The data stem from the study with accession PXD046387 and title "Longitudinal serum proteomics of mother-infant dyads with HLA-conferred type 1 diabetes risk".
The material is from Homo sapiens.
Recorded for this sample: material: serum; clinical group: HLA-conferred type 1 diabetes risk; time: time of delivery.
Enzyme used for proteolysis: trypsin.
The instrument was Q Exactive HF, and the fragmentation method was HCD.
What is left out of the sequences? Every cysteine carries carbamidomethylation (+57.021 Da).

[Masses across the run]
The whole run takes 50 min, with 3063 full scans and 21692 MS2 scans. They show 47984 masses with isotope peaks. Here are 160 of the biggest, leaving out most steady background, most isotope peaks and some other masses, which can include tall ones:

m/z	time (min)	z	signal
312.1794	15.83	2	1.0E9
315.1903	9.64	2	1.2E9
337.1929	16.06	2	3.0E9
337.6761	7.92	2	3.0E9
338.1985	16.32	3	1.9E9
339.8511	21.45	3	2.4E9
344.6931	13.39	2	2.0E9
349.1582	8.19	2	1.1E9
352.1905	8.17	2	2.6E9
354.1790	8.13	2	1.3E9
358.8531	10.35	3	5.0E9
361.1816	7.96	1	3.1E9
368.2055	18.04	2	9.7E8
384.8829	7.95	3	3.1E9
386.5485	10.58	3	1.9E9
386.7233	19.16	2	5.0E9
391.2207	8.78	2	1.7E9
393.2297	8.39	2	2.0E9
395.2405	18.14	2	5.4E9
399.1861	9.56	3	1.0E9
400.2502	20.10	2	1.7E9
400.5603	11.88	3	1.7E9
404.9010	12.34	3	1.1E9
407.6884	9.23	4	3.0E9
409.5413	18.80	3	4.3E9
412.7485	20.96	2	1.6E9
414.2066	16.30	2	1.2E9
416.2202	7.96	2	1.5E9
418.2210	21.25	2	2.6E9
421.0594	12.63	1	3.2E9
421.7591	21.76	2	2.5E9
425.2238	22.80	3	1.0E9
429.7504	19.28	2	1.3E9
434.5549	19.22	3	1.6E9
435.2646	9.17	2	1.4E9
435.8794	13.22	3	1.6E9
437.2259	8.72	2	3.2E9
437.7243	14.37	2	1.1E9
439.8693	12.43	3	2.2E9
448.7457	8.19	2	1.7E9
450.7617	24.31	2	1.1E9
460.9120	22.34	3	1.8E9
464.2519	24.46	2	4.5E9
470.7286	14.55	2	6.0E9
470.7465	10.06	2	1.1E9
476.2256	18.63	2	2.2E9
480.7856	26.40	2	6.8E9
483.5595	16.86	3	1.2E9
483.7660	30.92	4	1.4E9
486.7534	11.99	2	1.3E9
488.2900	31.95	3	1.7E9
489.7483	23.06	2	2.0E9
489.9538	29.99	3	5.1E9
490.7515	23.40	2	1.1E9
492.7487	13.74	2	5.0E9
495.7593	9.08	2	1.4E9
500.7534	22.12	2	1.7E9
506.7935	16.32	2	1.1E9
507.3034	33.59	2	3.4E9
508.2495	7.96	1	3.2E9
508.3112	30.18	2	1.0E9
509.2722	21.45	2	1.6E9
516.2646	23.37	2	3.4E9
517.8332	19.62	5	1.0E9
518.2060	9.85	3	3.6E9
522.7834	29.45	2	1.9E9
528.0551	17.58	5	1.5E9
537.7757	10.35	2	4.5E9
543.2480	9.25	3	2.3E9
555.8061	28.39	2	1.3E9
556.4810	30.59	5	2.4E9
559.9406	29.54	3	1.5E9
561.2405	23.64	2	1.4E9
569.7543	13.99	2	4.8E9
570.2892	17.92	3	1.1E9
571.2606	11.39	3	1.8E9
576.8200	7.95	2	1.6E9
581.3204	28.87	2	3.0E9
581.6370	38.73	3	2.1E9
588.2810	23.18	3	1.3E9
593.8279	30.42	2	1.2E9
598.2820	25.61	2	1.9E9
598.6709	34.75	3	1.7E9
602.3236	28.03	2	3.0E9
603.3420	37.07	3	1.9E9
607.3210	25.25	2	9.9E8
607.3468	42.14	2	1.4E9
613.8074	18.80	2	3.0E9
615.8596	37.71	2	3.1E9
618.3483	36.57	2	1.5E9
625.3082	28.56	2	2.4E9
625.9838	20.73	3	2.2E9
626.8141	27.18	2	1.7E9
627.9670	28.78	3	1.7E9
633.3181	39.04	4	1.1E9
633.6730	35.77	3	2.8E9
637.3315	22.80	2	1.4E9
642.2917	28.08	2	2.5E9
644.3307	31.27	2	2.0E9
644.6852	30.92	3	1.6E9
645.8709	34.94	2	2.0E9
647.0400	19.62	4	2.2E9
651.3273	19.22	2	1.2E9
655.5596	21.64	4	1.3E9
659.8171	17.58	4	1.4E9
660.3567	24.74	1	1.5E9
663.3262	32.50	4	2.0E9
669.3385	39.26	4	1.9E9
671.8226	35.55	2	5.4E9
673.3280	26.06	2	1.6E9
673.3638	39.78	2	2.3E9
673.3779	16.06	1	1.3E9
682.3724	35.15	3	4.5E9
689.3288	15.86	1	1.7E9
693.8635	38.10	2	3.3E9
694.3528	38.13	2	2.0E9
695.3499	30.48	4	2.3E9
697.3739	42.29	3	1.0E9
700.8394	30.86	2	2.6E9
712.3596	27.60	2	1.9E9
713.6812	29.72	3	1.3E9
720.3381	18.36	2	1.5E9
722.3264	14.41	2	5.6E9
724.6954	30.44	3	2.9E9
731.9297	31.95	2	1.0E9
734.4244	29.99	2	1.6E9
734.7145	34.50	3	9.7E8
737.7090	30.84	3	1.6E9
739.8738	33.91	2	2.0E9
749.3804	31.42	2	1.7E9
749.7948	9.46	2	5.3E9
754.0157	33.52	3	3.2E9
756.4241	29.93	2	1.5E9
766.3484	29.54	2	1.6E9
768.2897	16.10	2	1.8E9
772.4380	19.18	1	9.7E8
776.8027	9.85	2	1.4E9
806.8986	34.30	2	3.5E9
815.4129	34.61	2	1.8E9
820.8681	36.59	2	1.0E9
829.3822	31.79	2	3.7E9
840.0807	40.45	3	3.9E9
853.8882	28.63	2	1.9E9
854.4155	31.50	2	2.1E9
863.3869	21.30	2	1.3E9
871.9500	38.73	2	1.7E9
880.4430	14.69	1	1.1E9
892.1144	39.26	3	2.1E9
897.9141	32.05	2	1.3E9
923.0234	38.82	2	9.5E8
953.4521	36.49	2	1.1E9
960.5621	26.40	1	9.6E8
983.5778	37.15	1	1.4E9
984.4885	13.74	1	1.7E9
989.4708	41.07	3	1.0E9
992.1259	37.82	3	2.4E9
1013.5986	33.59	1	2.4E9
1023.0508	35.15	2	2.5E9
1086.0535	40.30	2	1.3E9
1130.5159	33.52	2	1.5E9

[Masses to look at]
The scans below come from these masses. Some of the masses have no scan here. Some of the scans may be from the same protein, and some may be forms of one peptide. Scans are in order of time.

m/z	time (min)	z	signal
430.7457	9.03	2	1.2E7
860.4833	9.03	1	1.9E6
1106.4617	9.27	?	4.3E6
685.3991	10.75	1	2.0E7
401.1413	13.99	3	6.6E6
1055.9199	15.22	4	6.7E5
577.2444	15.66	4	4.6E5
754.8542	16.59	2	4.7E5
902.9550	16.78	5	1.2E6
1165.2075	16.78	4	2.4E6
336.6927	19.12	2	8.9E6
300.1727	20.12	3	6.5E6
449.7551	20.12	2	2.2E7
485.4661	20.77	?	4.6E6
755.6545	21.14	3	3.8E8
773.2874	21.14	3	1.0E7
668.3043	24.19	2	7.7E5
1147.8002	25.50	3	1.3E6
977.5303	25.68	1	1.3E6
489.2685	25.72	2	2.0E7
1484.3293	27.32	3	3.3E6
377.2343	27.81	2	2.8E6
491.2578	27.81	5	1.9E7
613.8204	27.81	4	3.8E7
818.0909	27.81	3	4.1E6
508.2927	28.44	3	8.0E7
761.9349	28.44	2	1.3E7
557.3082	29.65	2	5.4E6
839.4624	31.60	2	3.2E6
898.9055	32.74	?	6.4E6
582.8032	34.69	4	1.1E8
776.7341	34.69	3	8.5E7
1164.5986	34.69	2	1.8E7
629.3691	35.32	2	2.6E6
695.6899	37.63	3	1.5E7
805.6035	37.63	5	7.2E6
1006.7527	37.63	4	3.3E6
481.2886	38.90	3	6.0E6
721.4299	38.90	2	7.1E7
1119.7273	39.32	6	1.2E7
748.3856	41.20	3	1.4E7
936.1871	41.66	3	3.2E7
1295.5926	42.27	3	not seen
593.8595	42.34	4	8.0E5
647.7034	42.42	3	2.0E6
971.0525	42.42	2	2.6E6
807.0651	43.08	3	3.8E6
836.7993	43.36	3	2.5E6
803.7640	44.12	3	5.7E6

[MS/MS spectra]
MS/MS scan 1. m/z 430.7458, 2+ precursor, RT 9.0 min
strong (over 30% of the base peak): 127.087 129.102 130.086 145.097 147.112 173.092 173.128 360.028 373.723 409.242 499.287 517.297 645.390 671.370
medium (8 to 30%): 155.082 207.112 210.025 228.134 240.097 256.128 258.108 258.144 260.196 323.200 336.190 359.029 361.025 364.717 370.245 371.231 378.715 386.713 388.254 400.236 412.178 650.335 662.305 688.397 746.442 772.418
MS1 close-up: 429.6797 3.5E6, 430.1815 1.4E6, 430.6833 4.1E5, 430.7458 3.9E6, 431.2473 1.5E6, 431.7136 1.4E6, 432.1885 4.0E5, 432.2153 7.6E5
Assigned peaks:
mz,ion
147.112,y1
260.196,y2
388.254,y3
645.390,y5
323.200,y5++
746.442,y6
373.723,y6++
129.102,y1-H2O
130.086,y1-NH3
370.245,y3-H2O
371.231,y3-NH3
364.717,y6-H2O++
499.287,int EKQL
First choice: NTEKQLK - fairly high, 85%

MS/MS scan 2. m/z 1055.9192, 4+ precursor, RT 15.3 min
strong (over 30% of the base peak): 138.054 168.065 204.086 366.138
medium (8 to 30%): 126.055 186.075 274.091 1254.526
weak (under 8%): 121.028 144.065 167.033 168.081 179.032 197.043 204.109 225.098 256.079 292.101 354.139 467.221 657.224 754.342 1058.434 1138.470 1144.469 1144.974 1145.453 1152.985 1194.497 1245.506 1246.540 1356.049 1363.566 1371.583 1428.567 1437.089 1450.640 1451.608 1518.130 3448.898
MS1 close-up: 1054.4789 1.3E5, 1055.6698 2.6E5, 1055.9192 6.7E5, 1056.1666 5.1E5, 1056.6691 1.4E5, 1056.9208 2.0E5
Assigned peaks:
mz,ion
225.098,b2
354.139,b3
467.221,b4
754.342,b6
1138.470,b9
1363.566,b11
1450.640,b12
138.054,ox HexNAc fragment
144.065,ox HexNAc fragment
168.065,ox HexNAc-2H2O
186.075,ox HexNAc-H2O
204.086,ox HexNAc
274.091,ox NeuAc-H2O
292.101,ox NeuAc
366.138,ox HexHexNAc
657.224,ox HexHexNAcNeuAc
1152.985,Y0++
1254.526,Y1++
1356.049,Y2++
1437.089,Y3++
1518.130,Y4++
First choice: SHEIWTHSCPQSPGN(HexNAc4Hex5NeuAc1)GTDASH via the M+2 peak - fairly high, 90%
From: Sex hormone-binding globulin (SHBG, P04278)

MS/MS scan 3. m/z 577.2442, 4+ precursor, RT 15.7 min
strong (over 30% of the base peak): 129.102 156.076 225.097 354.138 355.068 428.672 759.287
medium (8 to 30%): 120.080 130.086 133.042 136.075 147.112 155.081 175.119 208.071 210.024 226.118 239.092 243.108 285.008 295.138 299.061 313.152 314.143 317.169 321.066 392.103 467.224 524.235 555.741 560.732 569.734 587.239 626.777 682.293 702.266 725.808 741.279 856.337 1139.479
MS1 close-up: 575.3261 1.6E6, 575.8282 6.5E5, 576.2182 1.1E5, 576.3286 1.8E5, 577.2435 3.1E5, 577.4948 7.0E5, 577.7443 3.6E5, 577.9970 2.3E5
Assigned peaks:
mz,ion
156.076,y1
243.108,y2
314.143,y3
587.239,y6
702.266,y7
759.287,y8
856.337,y9
428.672,y9++
225.097,b2
354.138,b3
467.224,b4
569.734,b9++
682.293,b11++
725.808,b12++
741.279,y8-H2O
560.732,b9-H2O++
155.081,int PG
226.118,int PQ
133.042,imm C(cam)
First choice: SHEIWTHSCPQSPGN(deam)GTDASH - high, 99%
From: Sex hormone-binding globulin (SHBG, P04278)

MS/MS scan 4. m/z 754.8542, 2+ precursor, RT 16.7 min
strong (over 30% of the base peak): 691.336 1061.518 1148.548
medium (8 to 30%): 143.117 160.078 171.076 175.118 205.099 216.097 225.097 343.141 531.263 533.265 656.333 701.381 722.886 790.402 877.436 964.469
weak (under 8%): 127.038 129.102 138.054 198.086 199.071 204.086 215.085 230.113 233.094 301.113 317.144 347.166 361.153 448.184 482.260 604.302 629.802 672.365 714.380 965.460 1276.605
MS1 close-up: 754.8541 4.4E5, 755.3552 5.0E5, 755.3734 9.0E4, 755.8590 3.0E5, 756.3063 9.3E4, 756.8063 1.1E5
Assigned peaks:
mz,ion
175.118,y1
347.166,y3
533.265,y5
604.302,y6
691.336,y7
790.402,y8
877.436,y9
964.469,y10
1061.518,y11
531.263,y11++
1148.548,y12
1276.605,y13
233.094,b2
361.153,b3
448.184,b4
629.802,y13-H2O++
215.085,b2-H2O
343.141,b3-H2O
205.099,a2
198.086,int QS-H2O
216.097,int QS
230.113,int TQ
317.144,int TQS
First choice: MTQSPSSVSASVGDR - high, 99%
From: Immunoglobulin kappa variable 1D-12 (IGKV1D-12, P01611) (or a close relative)

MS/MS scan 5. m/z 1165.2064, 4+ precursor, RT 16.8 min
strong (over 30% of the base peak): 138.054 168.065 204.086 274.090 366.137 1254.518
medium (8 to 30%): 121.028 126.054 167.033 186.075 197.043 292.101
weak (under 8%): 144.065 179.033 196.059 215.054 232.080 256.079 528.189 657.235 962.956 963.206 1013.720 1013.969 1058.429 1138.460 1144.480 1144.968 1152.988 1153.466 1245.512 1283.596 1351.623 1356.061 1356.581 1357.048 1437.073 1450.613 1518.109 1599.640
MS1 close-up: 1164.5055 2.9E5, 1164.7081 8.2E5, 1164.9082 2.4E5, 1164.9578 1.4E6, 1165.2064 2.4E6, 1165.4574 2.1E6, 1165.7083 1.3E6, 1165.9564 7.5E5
Assigned peaks: none
First choice: unidentified

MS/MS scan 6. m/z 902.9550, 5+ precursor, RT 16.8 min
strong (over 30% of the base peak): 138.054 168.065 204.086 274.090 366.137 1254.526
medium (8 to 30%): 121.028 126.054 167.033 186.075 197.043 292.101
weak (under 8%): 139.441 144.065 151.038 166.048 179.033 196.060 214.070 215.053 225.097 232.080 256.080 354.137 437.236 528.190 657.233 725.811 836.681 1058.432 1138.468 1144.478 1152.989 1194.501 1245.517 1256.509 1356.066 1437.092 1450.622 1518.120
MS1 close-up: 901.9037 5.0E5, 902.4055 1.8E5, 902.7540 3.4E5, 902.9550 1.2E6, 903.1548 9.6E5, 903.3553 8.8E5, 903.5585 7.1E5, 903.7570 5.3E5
Assigned peaks:
mz,ion
225.097,b2
354.137,b3
1138.468,b9
1450.622,b12
725.811,b12++
138.054,ox HexNAc fragment
144.065,ox HexNAc fragment
168.065,ox HexNAc-2H2O
186.075,ox HexNAc-H2O
204.086,ox HexNAc
274.090,ox NeuAc-H2O
292.101,ox NeuAc
366.137,ox HexHexNAc
528.190,ox Hex2HexNAc
657.233,ox HexHexNAcNeuAc
836.681,Y1+++
1152.989,Y0++
1254.526,Y1++
1356.066,Y2++
1437.092,Y3++
1518.120,Y4++
First choice: SHEIWTHSCPQSPGN(HexNAc4Hex5NeuAc2)GTDASH via the M+1 peak - fairly high, 90%
From: Sex hormone-binding globulin (SHBG, P04278)

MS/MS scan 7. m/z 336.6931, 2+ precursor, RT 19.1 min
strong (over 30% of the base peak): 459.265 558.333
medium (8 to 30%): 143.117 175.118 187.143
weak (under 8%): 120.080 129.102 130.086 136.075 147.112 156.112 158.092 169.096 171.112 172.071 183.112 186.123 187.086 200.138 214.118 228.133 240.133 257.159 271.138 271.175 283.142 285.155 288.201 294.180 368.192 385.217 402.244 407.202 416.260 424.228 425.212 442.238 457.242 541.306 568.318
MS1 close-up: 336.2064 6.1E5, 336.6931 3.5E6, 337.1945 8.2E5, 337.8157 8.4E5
Assigned peaks:
mz,ion
175.118,y1
288.201,y2
402.244,y4
459.265,y5
214.118,b2
271.138,b3
158.092,y1-NH3
271.175,y2-NH3
385.217,y4-NH3
442.238,y5-NH3
129.102,a1
186.123,a2
143.117,int GL-CO
171.112,int GL
172.071,int GGG
228.133,int GGL
285.155,int GGGL
First choice: (carb)-LGGGGLR - medium, 65%; alternatively NVAGGVR - very low, 5%
More than one peptide fits the precursor and some of the fragments.
From: RNA-binding protein MEX3A (MEX3A, A1L020), if the peptide is right

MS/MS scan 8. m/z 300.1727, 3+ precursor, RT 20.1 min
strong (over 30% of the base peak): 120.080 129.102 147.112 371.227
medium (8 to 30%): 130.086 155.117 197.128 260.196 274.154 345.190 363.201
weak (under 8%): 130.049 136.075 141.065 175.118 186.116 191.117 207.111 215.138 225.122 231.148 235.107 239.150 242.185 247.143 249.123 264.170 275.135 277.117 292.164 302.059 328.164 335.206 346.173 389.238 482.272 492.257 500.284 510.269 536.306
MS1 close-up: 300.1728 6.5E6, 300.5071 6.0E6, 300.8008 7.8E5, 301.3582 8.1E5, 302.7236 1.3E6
Assigned peaks:
mz,ion
147.112,y1
260.196,y2
389.238,y3
536.306,y4
292.164,b2
363.201,b3
510.269,b4
129.102,y1-H2O
130.086,y1-NH3
242.185,y2-H2O
371.227,y3-H2O
186.116,y3-H2O++
274.154,b2-H2O
275.135,b2-NH3
345.190,b3-H2O
346.173,b3-NH3
492.257,b4-H2O
264.170,a2
335.206,a3
482.272,a4
207.111,int YA-CO
235.107,int YA
249.123,int FE-CO
277.117,int FE
120.080,imm F
136.075,imm Y
First choice: KYAFELK - high, 99%
From: Complement component C9 (C9, P02748) (or a close relative)

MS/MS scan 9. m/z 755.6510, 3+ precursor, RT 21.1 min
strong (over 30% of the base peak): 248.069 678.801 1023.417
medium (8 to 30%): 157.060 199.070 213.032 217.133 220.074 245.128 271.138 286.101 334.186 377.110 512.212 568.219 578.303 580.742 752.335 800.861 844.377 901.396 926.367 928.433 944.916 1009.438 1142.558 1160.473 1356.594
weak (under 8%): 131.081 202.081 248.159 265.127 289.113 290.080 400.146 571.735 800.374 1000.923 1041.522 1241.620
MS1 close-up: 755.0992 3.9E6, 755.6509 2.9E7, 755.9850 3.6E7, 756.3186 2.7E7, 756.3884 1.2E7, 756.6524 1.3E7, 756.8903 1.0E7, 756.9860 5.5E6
Assigned peaks:
mz,ion
248.159,y2
568.219,y4
926.367,y8
1023.417,y9
512.212,y9++
1160.473,y10
580.742,y10++
1356.594,y12
678.801,y12++
752.335,y13++
800.861,y14++
844.377,y15++
901.396,y16++
944.916,y17++
1009.438,y18++
248.069,b2
377.110,b3
571.735,y10-H2O++
1000.923,y18-NH3++
220.074,a2
202.081,int SN
217.133,int PF-CO
245.128,int PF
289.113,int SNS
290.080,int CE
334.186,int PVH
578.303,int PFPVH
First choice: SCESNSPFPVHPGTAECCTK - high, 99%
From: Vitamin D-binding protein (GC, P02774)
Apparently also in the isolation window: AAQVTIQSSGTFSSK [z=2] - b3 271.138, y8 800.374, y9 928.433, y10 1041.522, y11 1142.558

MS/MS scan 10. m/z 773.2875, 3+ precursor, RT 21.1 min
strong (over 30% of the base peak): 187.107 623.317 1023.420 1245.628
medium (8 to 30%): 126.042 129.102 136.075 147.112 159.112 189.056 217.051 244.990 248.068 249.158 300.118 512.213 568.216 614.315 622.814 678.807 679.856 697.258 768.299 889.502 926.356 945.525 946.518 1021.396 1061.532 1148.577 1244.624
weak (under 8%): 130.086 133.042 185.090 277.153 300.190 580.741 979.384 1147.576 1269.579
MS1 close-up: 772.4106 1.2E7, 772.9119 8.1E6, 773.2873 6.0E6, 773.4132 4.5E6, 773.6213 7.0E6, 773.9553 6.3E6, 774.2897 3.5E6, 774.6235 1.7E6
Assigned peaks:
mz,ion
147.112,y1
568.216,y4
697.258,y5
768.299,y6
926.356,y8
1023.420,y9
512.213,y9++
580.741,y10++
678.807,y12++
248.068,b2
129.102,y1-H2O
130.086,y1-NH3
133.042,imm C(cam)
First choice: SCESNSPFPVHPGTAECCTK, carrying an iron(III) ion in place of three protons (+52.911 Da) at an undetermined site - low, 40%
From: Vitamin D-binding protein (GC, P02774), if the peptide is right

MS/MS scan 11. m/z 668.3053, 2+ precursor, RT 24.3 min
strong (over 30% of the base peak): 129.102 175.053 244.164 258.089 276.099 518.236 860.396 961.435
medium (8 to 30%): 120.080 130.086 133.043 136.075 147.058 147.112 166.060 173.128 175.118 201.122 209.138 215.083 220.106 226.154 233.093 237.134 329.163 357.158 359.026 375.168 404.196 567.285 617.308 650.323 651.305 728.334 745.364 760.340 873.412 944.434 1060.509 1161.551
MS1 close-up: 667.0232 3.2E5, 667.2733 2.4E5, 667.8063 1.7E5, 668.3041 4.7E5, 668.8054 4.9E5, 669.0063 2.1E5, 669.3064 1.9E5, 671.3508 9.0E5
Assigned peaks:
mz,ion
147.112,y1
244.164,y2
404.196,y3
518.236,y4
617.308,y5
745.364,y6
860.396,y7
961.435,y8
1060.509,y9
1161.551,y10
175.053,b1
276.099,b2
375.168,b3
129.102,y1-H2O
130.086,y1-NH3
226.154,y2-H2O
728.334,y6-NH3
258.089,b2-H2O
357.158,b3-H2O
147.058,a1
173.128,int TV-CO
201.122,int TV
133.043,imm C(cam)
First choice: (carb)-MTVTDQVNCPK - fairly high, 90%
From: Apolipoprotein D (APOD, P05090)

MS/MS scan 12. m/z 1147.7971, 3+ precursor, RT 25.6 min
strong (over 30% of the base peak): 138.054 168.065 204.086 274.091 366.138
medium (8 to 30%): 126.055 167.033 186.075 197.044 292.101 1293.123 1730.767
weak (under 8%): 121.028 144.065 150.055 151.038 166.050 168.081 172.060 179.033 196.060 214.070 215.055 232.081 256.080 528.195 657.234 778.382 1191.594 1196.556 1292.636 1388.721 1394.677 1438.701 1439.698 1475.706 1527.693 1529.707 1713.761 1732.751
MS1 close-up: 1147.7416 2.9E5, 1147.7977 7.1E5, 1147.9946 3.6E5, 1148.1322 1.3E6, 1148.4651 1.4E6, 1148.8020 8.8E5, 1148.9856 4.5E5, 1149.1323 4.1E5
Assigned peaks: none
First choice: no confident match

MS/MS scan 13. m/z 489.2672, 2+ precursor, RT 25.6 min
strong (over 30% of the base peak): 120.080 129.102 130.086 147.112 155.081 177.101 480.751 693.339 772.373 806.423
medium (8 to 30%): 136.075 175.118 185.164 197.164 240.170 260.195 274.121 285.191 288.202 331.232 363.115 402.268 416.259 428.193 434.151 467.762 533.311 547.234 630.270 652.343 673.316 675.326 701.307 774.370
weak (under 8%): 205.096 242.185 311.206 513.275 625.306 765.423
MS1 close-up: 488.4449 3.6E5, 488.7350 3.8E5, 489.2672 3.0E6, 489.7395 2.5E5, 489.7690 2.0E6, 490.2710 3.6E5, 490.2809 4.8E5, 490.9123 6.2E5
Assigned peaks:
mz,ion
147.112,y1
260.195,y2
331.232,y3
402.268,y4
533.311,y5
693.339,y6
806.423,y7
285.191,b2
129.102,y1-H2O
130.086,y1-NH3
242.185,y2-H2O
428.193,b3-NH3
630.270,b5-NH3
701.307,b6-NH3
480.751,precursor-NH3++
274.121,int MAA
363.115,int CMA
434.151,int CMAA
First choice: (carb)-KLCMAALK - fairly high, 90%
From: Vitamin D-binding protein (GC, P02774)

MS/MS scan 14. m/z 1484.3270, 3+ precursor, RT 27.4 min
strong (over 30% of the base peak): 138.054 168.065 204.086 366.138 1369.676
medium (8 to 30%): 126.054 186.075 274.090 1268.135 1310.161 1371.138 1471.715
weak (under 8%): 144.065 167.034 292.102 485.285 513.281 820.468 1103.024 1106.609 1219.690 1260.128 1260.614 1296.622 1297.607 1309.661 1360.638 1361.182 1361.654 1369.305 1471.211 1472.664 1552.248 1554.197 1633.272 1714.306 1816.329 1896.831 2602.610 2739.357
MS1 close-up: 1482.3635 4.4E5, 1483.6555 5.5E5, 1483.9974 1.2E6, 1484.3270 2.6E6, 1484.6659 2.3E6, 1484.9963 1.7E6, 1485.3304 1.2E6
Assigned peaks:
mz,ion
513.281,b4
1106.609,b9
1219.690,b10
1103.024,b18++
485.285,a4
138.054,ox HexNAc fragment
144.065,ox HexNAc fragment
168.065,ox HexNAc-2H2O
186.075,ox HexNAc-H2O
204.086,ox HexNAc
274.090,ox NeuAc-H2O
292.102,ox NeuAc
366.138,ox HexHexNAc
1268.135,Y0++
1369.676,Y1++
1471.211,Y2++
1552.248,Y3++
1633.272,Y4++
1714.306,Y5++
1471.715,Y2++ M+1
First choice: VYIHPFHLVIHN(HexNAc4Hex5NeuAc1)ESTCEQLAK via the M+2 peak - fairly high, 90%
From: Angiotensinogen (AGT, P01019)

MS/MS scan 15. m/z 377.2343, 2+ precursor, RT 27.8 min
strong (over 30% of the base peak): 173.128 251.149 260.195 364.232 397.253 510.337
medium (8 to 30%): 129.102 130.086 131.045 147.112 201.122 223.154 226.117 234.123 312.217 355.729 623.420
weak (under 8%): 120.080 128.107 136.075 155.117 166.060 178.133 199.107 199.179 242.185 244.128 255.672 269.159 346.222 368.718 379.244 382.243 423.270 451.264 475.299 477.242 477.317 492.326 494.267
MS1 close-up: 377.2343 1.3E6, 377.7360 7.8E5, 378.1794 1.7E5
Assigned peaks:
mz,ion
147.112,y1
260.195,y2
269.159,b2
494.267,b5
129.102,y1-H2O
130.086,y1-NH3
242.185,y2-H2O
251.149,b2-H2O
477.242,b5-NH3
368.718,precursor-NH3++
226.117,int GPA
First choice: K(carb)PGPALK - low, 45%; alternatively (carb)-KPGPALK - very low, 10%
The doubt is over which residue is modified.
From: Paired mesoderm homeobox protein 2A (PHOX2A, O14813), if the peptide is right

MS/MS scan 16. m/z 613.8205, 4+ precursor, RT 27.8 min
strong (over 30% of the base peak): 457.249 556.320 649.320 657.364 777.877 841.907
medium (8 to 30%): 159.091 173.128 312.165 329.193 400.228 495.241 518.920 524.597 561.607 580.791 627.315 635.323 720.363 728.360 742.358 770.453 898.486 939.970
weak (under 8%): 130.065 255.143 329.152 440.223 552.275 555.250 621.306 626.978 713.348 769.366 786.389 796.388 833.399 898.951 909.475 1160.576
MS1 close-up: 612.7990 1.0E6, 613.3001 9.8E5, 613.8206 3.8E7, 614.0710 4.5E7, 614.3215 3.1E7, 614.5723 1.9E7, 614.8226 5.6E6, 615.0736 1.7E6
Assigned peaks:
mz,ion
329.193,y3
400.228,y4
457.249,y5
556.320,y6
657.364,y7
770.453,y8
329.152,b3
555.250,b5
796.388,b7
909.475,b8
1160.576,b10
580.791,b10++
649.320,b11++
742.358,b12++
495.241,b12+++
777.877,b13++
518.920,b13+++
841.907,b14++
561.607,b14+++
255.143,y2-NH3
312.165,y3-NH3
440.223,y5-NH3
769.366,b13-NH3++
833.399,b14-NH3++
939.970,b16-H2O++
159.091,imm W
First choice: DGRPEIQLHNHWAQLTVGAGPR - high, 99%
From: Sex hormone-binding globulin (SHBG, P04278)

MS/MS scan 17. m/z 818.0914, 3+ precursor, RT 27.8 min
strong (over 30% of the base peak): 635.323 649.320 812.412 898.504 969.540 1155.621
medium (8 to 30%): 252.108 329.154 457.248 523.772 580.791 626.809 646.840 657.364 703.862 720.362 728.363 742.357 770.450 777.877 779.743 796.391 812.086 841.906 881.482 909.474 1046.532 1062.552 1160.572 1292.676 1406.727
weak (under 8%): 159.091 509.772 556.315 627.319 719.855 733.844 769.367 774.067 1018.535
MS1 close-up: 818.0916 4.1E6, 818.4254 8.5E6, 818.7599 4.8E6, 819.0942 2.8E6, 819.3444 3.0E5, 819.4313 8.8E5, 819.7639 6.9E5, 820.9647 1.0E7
The same neutral mass as scan 16, at another charge and at about the same time. Shared peaks include that scan's b11++, b12++, b13++, b14++, y5, y6, y7 and y8.
Assigned peaks:
mz,ion
457.248,y5
556.315,y6
657.364,y7
770.450,y8
898.504,y9
969.540,y10
1155.621,y11
1292.676,y12
646.840,y12++
1406.727,y13
703.862,y13++
779.743,y21+++
329.154,b3
796.391,b7
909.474,b8
1046.532,b9
523.772,b9++
1160.572,b10
580.791,b10++
649.320,b11++
742.357,b12++
777.877,b13++
841.906,b14++
881.482,y9-NH3
733.844,b12-NH3++
769.367,b13-NH3++
1018.535,a9
812.086,precursor-H2O+++
812.412,precursor-NH3+++
252.108,int HN
159.091,imm W
First choice: DGRPEIQLHNHWAQLTVGAGPR - high, 99%
From: Sex hormone-binding globulin (SHBG, P04278)

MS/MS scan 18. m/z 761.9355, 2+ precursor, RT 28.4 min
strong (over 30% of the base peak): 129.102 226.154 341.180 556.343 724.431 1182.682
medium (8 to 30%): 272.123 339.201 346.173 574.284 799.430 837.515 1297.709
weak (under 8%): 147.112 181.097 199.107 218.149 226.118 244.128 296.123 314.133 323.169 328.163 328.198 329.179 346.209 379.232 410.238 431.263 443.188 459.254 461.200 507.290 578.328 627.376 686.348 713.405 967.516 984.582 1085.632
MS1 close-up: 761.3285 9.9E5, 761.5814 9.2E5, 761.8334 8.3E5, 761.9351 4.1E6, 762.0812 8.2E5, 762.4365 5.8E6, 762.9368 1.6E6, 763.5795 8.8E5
Assigned peaks:
mz,ion
147.112,y1
218.149,y2
346.209,y3
556.343,y5
627.376,y6
724.431,y7
837.515,y8
984.582,y9
1085.632,y10
1182.682,y11
1297.709,y12
713.405,y13++
226.154,b2
341.180,b3
686.348,b6
799.430,b7
967.516,b9
129.102,y1-H2O
328.198,y3-H2O
329.179,y3-NH3
323.169,b3-H2O
181.097,int PT-H2O
199.107,int PT
244.128,int KD
296.123,int DPT-H2O
314.133,int DPT
328.163,int PTF-H2O
339.201,int PIQ
346.173,int PTF
379.232,int IPAP
410.238,int APIQ
461.200,int DPTF
507.290,int PAPIQ
578.328,int PAPIQA
First choice: PKDPTFIPAPIQAK - high, 99%
From: Angiotensinogen (AGT, P01019)

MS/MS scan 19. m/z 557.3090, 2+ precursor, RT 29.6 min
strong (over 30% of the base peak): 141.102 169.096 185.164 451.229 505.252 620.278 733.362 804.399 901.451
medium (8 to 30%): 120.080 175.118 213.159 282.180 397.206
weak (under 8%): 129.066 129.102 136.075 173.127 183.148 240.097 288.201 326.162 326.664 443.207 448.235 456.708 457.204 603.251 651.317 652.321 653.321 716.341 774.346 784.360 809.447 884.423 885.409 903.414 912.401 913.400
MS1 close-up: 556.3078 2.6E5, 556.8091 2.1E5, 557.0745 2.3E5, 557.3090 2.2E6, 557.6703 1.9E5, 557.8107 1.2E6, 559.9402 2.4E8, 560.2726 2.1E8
Assigned peaks:
mz,ion
175.118,y1
288.201,y2
448.235,y3
505.252,y4
620.278,y5
733.362,y6
804.399,y7
901.451,y8
451.229,y8++
213.159,b2
603.251,y5-NH3
716.341,y6-NH3
884.423,y8-NH3
185.164,a2
141.102,int PA-CO
169.096,int PA
282.180,int PAL
397.206,int PALD
First choice: LVPALDGCLR - high, 99%
From: Sex hormone-binding globulin (SHBG, P04278)

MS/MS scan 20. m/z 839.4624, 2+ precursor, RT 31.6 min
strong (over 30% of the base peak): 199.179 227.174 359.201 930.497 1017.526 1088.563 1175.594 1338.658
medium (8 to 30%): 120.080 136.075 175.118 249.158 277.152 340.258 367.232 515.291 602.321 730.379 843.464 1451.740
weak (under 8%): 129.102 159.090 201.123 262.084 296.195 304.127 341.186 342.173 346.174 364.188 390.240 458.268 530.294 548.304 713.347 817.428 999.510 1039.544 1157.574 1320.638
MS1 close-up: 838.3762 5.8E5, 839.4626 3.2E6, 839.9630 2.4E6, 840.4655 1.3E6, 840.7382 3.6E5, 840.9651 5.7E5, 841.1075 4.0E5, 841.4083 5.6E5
Assigned peaks: none
First choice: unidentified

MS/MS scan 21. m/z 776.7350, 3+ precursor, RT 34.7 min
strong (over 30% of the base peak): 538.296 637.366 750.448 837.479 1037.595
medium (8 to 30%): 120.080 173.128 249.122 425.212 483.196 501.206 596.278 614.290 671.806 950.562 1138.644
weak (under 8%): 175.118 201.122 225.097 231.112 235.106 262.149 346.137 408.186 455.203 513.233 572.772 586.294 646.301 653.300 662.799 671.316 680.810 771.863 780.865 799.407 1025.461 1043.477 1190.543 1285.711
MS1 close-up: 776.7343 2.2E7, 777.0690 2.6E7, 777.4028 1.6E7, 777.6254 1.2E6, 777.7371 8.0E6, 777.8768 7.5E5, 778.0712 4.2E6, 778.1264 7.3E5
Assigned peaks:
mz,ion
175.118,y1
262.149,y2
425.212,y3
538.296,y4
637.366,y5
750.448,y6
837.479,y7
950.562,y8
1037.595,y9
1138.644,y10
1285.711,y11
501.206,b4
614.290,b5
671.316,b6
799.407,b7
1043.477,b9
1190.543,b10
646.301,b11++
408.186,y3-NH3
346.137,b3-H2O
483.196,b4-H2O
596.278,b5-H2O
653.300,b6-H2O
1025.461,b9-H2O
513.233,b9-H2O++
680.810,b12-H2O++
780.865,b14-H2O++
249.122,a2
586.294,a5
173.128,int SL-CO
201.122,int SL
225.097,int SH
235.106,int FS
120.080,imm F
First choice: EFSHLGKEDFTSLSLVLYSR - high, 99%
From: Vitamin D-binding protein (GC, P02774)

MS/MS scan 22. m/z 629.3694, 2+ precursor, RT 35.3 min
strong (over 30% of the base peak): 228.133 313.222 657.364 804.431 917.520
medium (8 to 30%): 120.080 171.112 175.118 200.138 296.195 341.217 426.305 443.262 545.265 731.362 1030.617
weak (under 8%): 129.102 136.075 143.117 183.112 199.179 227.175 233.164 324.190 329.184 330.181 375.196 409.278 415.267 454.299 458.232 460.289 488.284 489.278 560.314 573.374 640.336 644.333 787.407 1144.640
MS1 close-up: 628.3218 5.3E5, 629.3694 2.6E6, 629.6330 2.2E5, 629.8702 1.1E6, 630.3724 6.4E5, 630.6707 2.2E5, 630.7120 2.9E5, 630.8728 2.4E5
Assigned peaks:
mz,ion
175.118,y1
489.278,y4
560.314,y5
657.364,y6
329.184,y6++
804.431,y7
917.520,y8
1144.640,y11
171.112,b2
228.133,b3
341.217,b4
454.299,b5
640.336,y6-NH3
787.407,y7-NH3
143.117,a2
200.138,a3
313.222,a4
426.305,a5
199.179,int LL-CO
227.175,int LL
120.080,imm F
First choice: LGGLLFPASNLR - high, 99%
From: Sex hormone-binding globulin (SHBG, P04278)

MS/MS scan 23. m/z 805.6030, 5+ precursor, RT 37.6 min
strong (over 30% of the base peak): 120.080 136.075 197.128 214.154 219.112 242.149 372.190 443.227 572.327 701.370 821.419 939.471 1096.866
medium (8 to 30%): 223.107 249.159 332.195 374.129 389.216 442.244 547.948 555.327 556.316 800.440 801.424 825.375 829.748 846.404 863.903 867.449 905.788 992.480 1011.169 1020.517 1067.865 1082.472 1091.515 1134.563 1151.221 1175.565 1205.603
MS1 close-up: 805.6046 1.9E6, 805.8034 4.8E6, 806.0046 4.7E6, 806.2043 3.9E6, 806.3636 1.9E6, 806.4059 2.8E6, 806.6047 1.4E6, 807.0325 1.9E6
Assigned peaks:
mz,ion
572.327,y4
701.370,y5
800.440,y6
1020.517,y8
1134.563,y9
1205.603,y10
821.419,y14++
547.948,y14+++
829.748,y21+++
867.449,y22+++
905.788,y23+++
939.471,y24+++
1096.866,y29+++
1151.221,y30+++
242.149,b2
389.216,b3
372.190,b3-NH3
442.244,b4-H2O
443.227,b4-NH3
555.327,b5-H2O
556.316,b5-NH3
1091.515,b10-H2O
214.154,a2
219.112,int FA
332.195,int LFA
374.129,int SGND
120.080,imm F
136.075,imm Y
First choice: QLFALYSGNDVTDISDDRFPKPPEIANGYVEHLFR - fairly high, 90%
From: Haptoglobin-related protein (HPR, P00739)

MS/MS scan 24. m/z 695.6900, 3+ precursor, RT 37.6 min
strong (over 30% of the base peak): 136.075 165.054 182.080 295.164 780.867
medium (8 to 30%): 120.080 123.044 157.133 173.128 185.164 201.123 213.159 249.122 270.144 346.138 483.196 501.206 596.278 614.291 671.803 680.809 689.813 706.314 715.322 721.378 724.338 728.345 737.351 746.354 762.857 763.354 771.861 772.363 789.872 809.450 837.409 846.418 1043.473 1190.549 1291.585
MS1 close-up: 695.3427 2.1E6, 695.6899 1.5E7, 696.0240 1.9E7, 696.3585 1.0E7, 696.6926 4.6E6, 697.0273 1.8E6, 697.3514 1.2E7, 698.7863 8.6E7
Against scan 21, the neutral mass is about 243.13 Da lighter. The peaks in common include that scan's b4, b5, b9 and b10. Moved by the same mass: scan 21's y3 to 182.080 (y1 here), y4 to 295.164 (y2 here).
Assigned peaks:
mz,ion
182.080,y1
295.164,y2
501.206,b4
614.291,b5
1043.473,b9
1190.549,b10
1291.585,b11
689.813,b12++
746.354,b13++
789.872,b14++
846.418,b15++
346.138,b3-H2O
483.196,b4-H2O
596.278,b5-H2O
680.809,b12-H2O++
737.351,b13-H2O++
780.867,b14-H2O++
837.409,b15-H2O++
249.122,a2
173.128,int SL-CO
185.164,int LV-CO
201.123,int SL
213.159,int LV
120.080,imm F
136.075,imm Y
First choice: EFSHLGKEDFTSLSLVLY - high, 99%
From: Vitamin D-binding protein (GC, P02774)

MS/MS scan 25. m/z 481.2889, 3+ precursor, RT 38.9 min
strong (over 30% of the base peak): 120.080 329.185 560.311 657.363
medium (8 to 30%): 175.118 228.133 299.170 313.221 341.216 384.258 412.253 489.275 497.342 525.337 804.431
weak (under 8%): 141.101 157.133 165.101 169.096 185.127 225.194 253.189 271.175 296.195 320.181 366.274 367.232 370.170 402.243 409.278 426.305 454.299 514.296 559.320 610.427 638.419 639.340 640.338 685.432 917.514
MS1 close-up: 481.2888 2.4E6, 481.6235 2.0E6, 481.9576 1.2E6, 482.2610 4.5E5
Against scan 22, the neutral mass is about 184.12 Da heavier. Recurring here: that scan's y1, y4, y5, y6, y6++, y7 and y8. Moved by the same mass: that scan's b3 to 412.253 (b5 here), b4 to 525.337 (b6 here), b5 to 638.419 (b7 here).
Assigned peaks:
mz,ion
175.118,y1
402.243,y3
489.275,y4
560.311,y5
657.363,y6
329.185,y6++
804.431,y7
917.514,y8
185.127,b2
412.253,b5
525.337,b6
638.419,b7
271.175,y2-NH3
640.338,y6-NH3
320.181,y6-H2O++
157.133,a2
384.258,a5
497.342,a6
610.427,a7
141.101,int PA-CO
169.096,int PA
228.133,int NL
299.170,int ALGG
341.216,int LGGL
370.170,int PASN
120.080,imm F
First choice: IALGGLLFPASNLR - high, 99%
From: Sex hormone-binding globulin (SHBG, P04278)

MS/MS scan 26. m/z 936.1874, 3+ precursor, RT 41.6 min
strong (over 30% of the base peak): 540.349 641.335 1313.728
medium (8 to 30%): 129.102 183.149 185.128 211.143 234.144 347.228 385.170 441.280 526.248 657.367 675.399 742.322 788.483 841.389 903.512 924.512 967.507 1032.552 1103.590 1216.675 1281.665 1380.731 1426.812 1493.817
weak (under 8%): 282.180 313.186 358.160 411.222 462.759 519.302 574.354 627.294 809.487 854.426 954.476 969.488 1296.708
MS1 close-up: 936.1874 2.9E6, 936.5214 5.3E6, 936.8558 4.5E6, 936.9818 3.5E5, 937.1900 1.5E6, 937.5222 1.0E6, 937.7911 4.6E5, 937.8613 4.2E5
Assigned peaks:
mz,ion
234.144,y2
347.228,y3
574.354,y5
675.399,y6
788.483,y7
903.512,y8
1032.552,y9
1103.590,y10
1216.675,y11
1313.728,y12
657.367,y12++
1426.812,y13
185.128,b2
313.186,b3
441.280,b4
540.349,b5
809.487,b8
924.512,b9
462.759,b9++
519.302,b10++
1281.665,b12
641.335,b12++
1380.731,b13
1493.817,b14
129.102,y1-H2O
1296.708,y12-NH3
183.149,int LP-CO
211.143,int LP
282.180,int PLA
358.160,int DLE
385.170,int PTAD
411.222,int PLAE
526.248,int PLAED
627.294,int PTADLE
First choice: LAQKVPTADLEDVLPLAEDITNILSK - high, 99%
From: Vitamin D-binding protein (GC, P02774)

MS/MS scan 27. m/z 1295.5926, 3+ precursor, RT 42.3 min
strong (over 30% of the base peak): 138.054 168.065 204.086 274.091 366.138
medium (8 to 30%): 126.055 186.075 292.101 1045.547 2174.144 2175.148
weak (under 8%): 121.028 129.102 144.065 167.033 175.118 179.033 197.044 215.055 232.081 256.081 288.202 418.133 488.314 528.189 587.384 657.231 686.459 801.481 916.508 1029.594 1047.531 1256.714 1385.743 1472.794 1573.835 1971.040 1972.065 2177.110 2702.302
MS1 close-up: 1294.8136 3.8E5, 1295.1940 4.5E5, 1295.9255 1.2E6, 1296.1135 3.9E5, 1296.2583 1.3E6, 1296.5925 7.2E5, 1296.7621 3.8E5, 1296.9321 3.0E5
Assigned peaks: none
First choice: unknown

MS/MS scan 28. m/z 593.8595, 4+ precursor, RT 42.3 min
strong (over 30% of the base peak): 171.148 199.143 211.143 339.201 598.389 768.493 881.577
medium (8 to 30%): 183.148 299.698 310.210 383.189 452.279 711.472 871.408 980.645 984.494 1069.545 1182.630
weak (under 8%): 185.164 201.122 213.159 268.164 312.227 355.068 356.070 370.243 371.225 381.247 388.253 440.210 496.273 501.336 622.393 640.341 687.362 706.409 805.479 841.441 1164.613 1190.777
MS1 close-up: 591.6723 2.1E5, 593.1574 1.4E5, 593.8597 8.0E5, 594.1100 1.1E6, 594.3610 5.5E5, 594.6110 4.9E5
Assigned peaks:
mz,ion
388.253,y3
501.336,y4
598.389,y5
299.698,y5++
711.472,y6
768.493,y7
881.577,y8
980.645,y9
1190.777,y11
199.143,b2
312.227,b3
687.362,b8
841.441,b10
1069.545,b12
1182.630,b13
370.243,y3-H2O
371.225,y3-NH3
381.247,b4-H2O
1164.613,b13-H2O
171.148,a2
183.148,int LP-CO
185.164,int VL-CO
201.122,int LS
211.143,int LP
213.159,int VL
268.164,int PGL
310.210,int PLV
339.201,int PLQ
383.189,int PGLD
496.273,int PGLDL
First choice: VVLSSGSGPGLDLPLVLGLPLQLK - high, 99%
From: Sex hormone-binding globulin (SHBG, P04278)

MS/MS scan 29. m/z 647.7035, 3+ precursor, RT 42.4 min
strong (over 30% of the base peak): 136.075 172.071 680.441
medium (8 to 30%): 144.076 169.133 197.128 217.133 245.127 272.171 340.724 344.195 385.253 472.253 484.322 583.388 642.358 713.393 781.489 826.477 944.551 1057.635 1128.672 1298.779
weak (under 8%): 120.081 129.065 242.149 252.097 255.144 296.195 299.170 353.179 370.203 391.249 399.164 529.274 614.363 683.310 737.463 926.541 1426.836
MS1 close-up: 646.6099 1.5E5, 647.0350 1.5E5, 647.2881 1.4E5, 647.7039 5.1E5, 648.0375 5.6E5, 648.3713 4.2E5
Assigned peaks:
mz,ion
272.171,y2
385.253,y3
484.322,y4
583.388,y5
680.441,y6
340.724,y6++
781.489,y7
391.249,y7++
944.551,y8
1057.635,y9
1128.672,y10
1298.779,y12
1426.836,y13
172.071,b1
255.144,y2-NH3
926.541,y8-H2O
252.097,b2-NH3
399.164,b3-NH3
683.310,b6-NH3
144.076,a1
169.133,int PV-CO
197.128,int PV
217.133,int PF-CO
242.149,int GLA
245.127,int PF
296.195,int PVV
299.170,int QGL
344.195,int PFV
472.253,int PFVQ
529.274,int PFVQG
642.358,int PFVQGL
120.081,imm F
136.075,imm Y
First choice: (carb)-QPFVQGLALYTPVVLPR - fairly high, 85%
From: Angiotensinogen (AGT, P01019)

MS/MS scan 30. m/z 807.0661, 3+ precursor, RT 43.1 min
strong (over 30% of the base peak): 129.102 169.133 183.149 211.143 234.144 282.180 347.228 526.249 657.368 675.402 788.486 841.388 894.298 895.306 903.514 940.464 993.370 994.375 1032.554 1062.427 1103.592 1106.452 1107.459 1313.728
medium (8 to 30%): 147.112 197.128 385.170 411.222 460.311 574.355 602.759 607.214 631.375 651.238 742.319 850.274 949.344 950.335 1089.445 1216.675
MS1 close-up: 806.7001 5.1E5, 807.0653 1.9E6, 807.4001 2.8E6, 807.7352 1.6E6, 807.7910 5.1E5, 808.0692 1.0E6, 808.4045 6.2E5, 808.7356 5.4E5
Against scan 26, this peptide measures about 387.36 Da lighter. The peaks in common include scan 26's y6, y7, y8, y9, y10, y11, y12 and y12++. Shifted by that mass: scan 26's b12 to 894.298 (b8 here), b13 to 993.370 (b9 here), b14 to 1106.452 (b10 here).
Assigned peaks:
mz,ion
147.112,y1
234.144,y2
347.228,y3
460.311,y4
574.355,y5
675.402,y6
788.486,y7
903.514,y8
1032.554,y9
1103.592,y10
1216.675,y11
1313.728,y12
657.368,y12++
197.128,b2
894.298,b8
993.370,b9
1106.452,b10
129.102,y1-H2O
169.133,a2
183.149,int LP-CO
211.143,int LP
282.180,int PLA
385.170,int PTAD
411.222,int PLAE
526.249,int PLAED
994.375,b9 M+1
1107.459,b10 M+1
First choice: VPTADLEDVLPLAEDITNILSK plus an iron(III) ion in place of three protons (+52.911 Da), site not determined - fairly high, 90%
From: Vitamin D-binding protein (GC, P02774)

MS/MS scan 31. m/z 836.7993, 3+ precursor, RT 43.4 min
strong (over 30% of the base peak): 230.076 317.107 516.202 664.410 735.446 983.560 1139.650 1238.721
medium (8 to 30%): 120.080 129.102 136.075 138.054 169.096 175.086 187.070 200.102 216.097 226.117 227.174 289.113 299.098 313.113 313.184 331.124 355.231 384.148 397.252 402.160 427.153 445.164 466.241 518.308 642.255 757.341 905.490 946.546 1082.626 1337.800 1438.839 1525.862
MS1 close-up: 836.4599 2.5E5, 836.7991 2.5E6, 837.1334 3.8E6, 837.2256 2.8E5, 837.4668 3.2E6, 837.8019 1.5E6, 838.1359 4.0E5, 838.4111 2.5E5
Assigned peaks:
mz,ion
397.252,y3
664.410,y6
735.446,y7
983.560,y9
1082.626,y10
1139.650,y11
1238.721,y12
1438.839,y14
1525.862,y15
230.076,b2
317.107,b3
445.164,b4
516.202,b5
757.341,b7
129.102,y1-H2O
299.098,b3-H2O
427.153,b4-H2O
289.113,a3
169.096,int AP
200.102,int QA
216.097,int SQ
226.117,int APG
227.174,int LL
313.113,int DSQ-H2O
313.184,int AQL
331.124,int DSQ
355.231,int QLL
402.160,int DSQA
518.308,int PGLHL
120.080,imm F
First choice: (carb)-ADSQAQLLLSTVVGVFTAPGLHLK - fairly high, 90%
From: Angiotensinogen (AGT, P01019)

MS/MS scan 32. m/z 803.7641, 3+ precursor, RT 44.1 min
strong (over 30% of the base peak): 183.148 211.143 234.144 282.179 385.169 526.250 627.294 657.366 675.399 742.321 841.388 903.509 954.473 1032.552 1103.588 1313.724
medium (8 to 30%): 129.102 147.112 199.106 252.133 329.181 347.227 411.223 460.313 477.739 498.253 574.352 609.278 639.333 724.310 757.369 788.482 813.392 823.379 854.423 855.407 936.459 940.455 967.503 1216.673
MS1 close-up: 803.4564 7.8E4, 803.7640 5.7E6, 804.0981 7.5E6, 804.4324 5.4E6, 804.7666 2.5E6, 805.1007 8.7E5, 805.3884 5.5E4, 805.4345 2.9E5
Assigned peaks: none
First choice: unknown

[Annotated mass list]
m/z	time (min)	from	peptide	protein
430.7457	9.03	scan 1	NTEKQLK	-
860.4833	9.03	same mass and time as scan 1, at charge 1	NTEKQLK	-
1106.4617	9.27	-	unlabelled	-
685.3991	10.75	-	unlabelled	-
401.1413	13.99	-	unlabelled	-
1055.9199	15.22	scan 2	SHEIWTHSCPQSPGN(HexNAc4Hex5NeuAc1)GTDASH via the M+2 peak	SHBG
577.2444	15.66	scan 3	SHEIWTHSCPQSPGN(deam)GTDASH	SHBG
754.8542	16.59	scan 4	MTQSPSSVSASVGDR	IGKV1D-12 (or a close relative)
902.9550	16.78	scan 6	SHEIWTHSCPQSPGN(HexNAc4Hex5NeuAc2)GTDASH via the M+1 peak	SHBG
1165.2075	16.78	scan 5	unlabelled	-
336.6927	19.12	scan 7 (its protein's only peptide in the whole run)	(carb)-LGGGGLR (uncertain)	MEX3A, if the peptide is right (rests on one peptide)
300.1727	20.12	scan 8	KYAFELK	C9 (or a close relative)
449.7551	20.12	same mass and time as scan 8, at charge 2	KYAFELK	C9 (or a close relative)
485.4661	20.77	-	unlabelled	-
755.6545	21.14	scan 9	SCESNSPFPVHPGTAECCTK	GC
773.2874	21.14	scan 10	SCESNSPFPVHPGTAECCTK, carrying an iron(III) ion in place of three protons (+52.911 Da) at an undetermined site (only a guess)	GC, if the peptide is right
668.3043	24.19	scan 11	(carb)-MTVTDQVNCPK	APOD
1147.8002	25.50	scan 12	unlabelled	-
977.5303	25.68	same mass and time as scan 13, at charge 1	(carb)-KLCMAALK	GC
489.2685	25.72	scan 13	(carb)-KLCMAALK	GC
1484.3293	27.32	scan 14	VYIHPFHLVIHN(HexNAc4Hex5NeuAc1)ESTCEQLAK via the M+2 peak	AGT
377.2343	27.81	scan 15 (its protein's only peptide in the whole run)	K(carb)PGPALK (only a guess)	PHOX2A, if the peptide is right (rests on one peptide)
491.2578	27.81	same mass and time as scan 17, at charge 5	DGRPEIQLHNHWAQLTVGAGPR	SHBG
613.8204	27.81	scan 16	DGRPEIQLHNHWAQLTVGAGPR	SHBG
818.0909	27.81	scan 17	DGRPEIQLHNHWAQLTVGAGPR	SHBG
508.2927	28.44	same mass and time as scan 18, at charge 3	PKDPTFIPAPIQAK	AGT
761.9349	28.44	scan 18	PKDPTFIPAPIQAK	AGT
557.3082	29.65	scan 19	LVPALDGCLR	SHBG
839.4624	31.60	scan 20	unlabelled	-
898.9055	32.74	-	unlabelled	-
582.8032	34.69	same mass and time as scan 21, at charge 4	EFSHLGKEDFTSLSLVLYSR	GC
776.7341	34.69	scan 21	EFSHLGKEDFTSLSLVLYSR	GC
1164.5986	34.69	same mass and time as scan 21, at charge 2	EFSHLGKEDFTSLSLVLYSR	GC
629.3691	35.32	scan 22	LGGLLFPASNLR	SHBG
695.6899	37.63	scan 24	EFSHLGKEDFTSLSLVLY	GC
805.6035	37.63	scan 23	QLFALYSGNDVTDISDDRFPKPPEIANGYVEHLFR	HPR
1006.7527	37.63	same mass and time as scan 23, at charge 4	QLFALYSGNDVTDISDDRFPKPPEIANGYVEHLFR	HPR
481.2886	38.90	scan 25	IALGGLLFPASNLR	SHBG
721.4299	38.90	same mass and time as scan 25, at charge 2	IALGGLLFPASNLR	SHBG
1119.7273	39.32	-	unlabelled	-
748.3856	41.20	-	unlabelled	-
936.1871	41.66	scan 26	LAQKVPTADLEDVLPLAEDITNILSK	GC
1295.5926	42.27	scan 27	unlabelled	-
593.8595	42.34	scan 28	VVLSSGSGPGLDLPLVLGLPLQLK	SHBG
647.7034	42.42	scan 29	(carb)-QPFVQGLALYTPVVLPR	AGT
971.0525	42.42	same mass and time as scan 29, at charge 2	(carb)-QPFVQGLALYTPVVLPR	AGT
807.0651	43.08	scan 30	VPTADLEDVLPLAEDITNILSK + an iron(III) ion in place of three protons (+52.911 Da) (site open)	GC
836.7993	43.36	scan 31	(carb)-ADSQAQLLLSTVVGVFTAPGLHLK	AGT
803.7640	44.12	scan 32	unlabelled	-

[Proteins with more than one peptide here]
- Scans 2, 3, 6, 16, 17, 19, 22, 25 and 28: 6 peptides of Sex hormone-binding globulin (SHBG, P04278). These scans cover residues 102-123, 170-183, 186-195, 286-309 and 382-402 of its 402 residues.
- Scans 9, 13, 21, 24, 26 and 30: 6 peptides of Vitamin D-binding protein (GC, P02774). These scans cover residues 31-50, 95-114, 120-127 and 239-264 of its 474 residues. Scan 10 may belong here too.
- Scans 14, 18, 29 and 31: 4 peptides of Angiotensinogen (AGT, P01019). These scans cover residues 27-47, 53-66 and 188-228 of its 476 residues.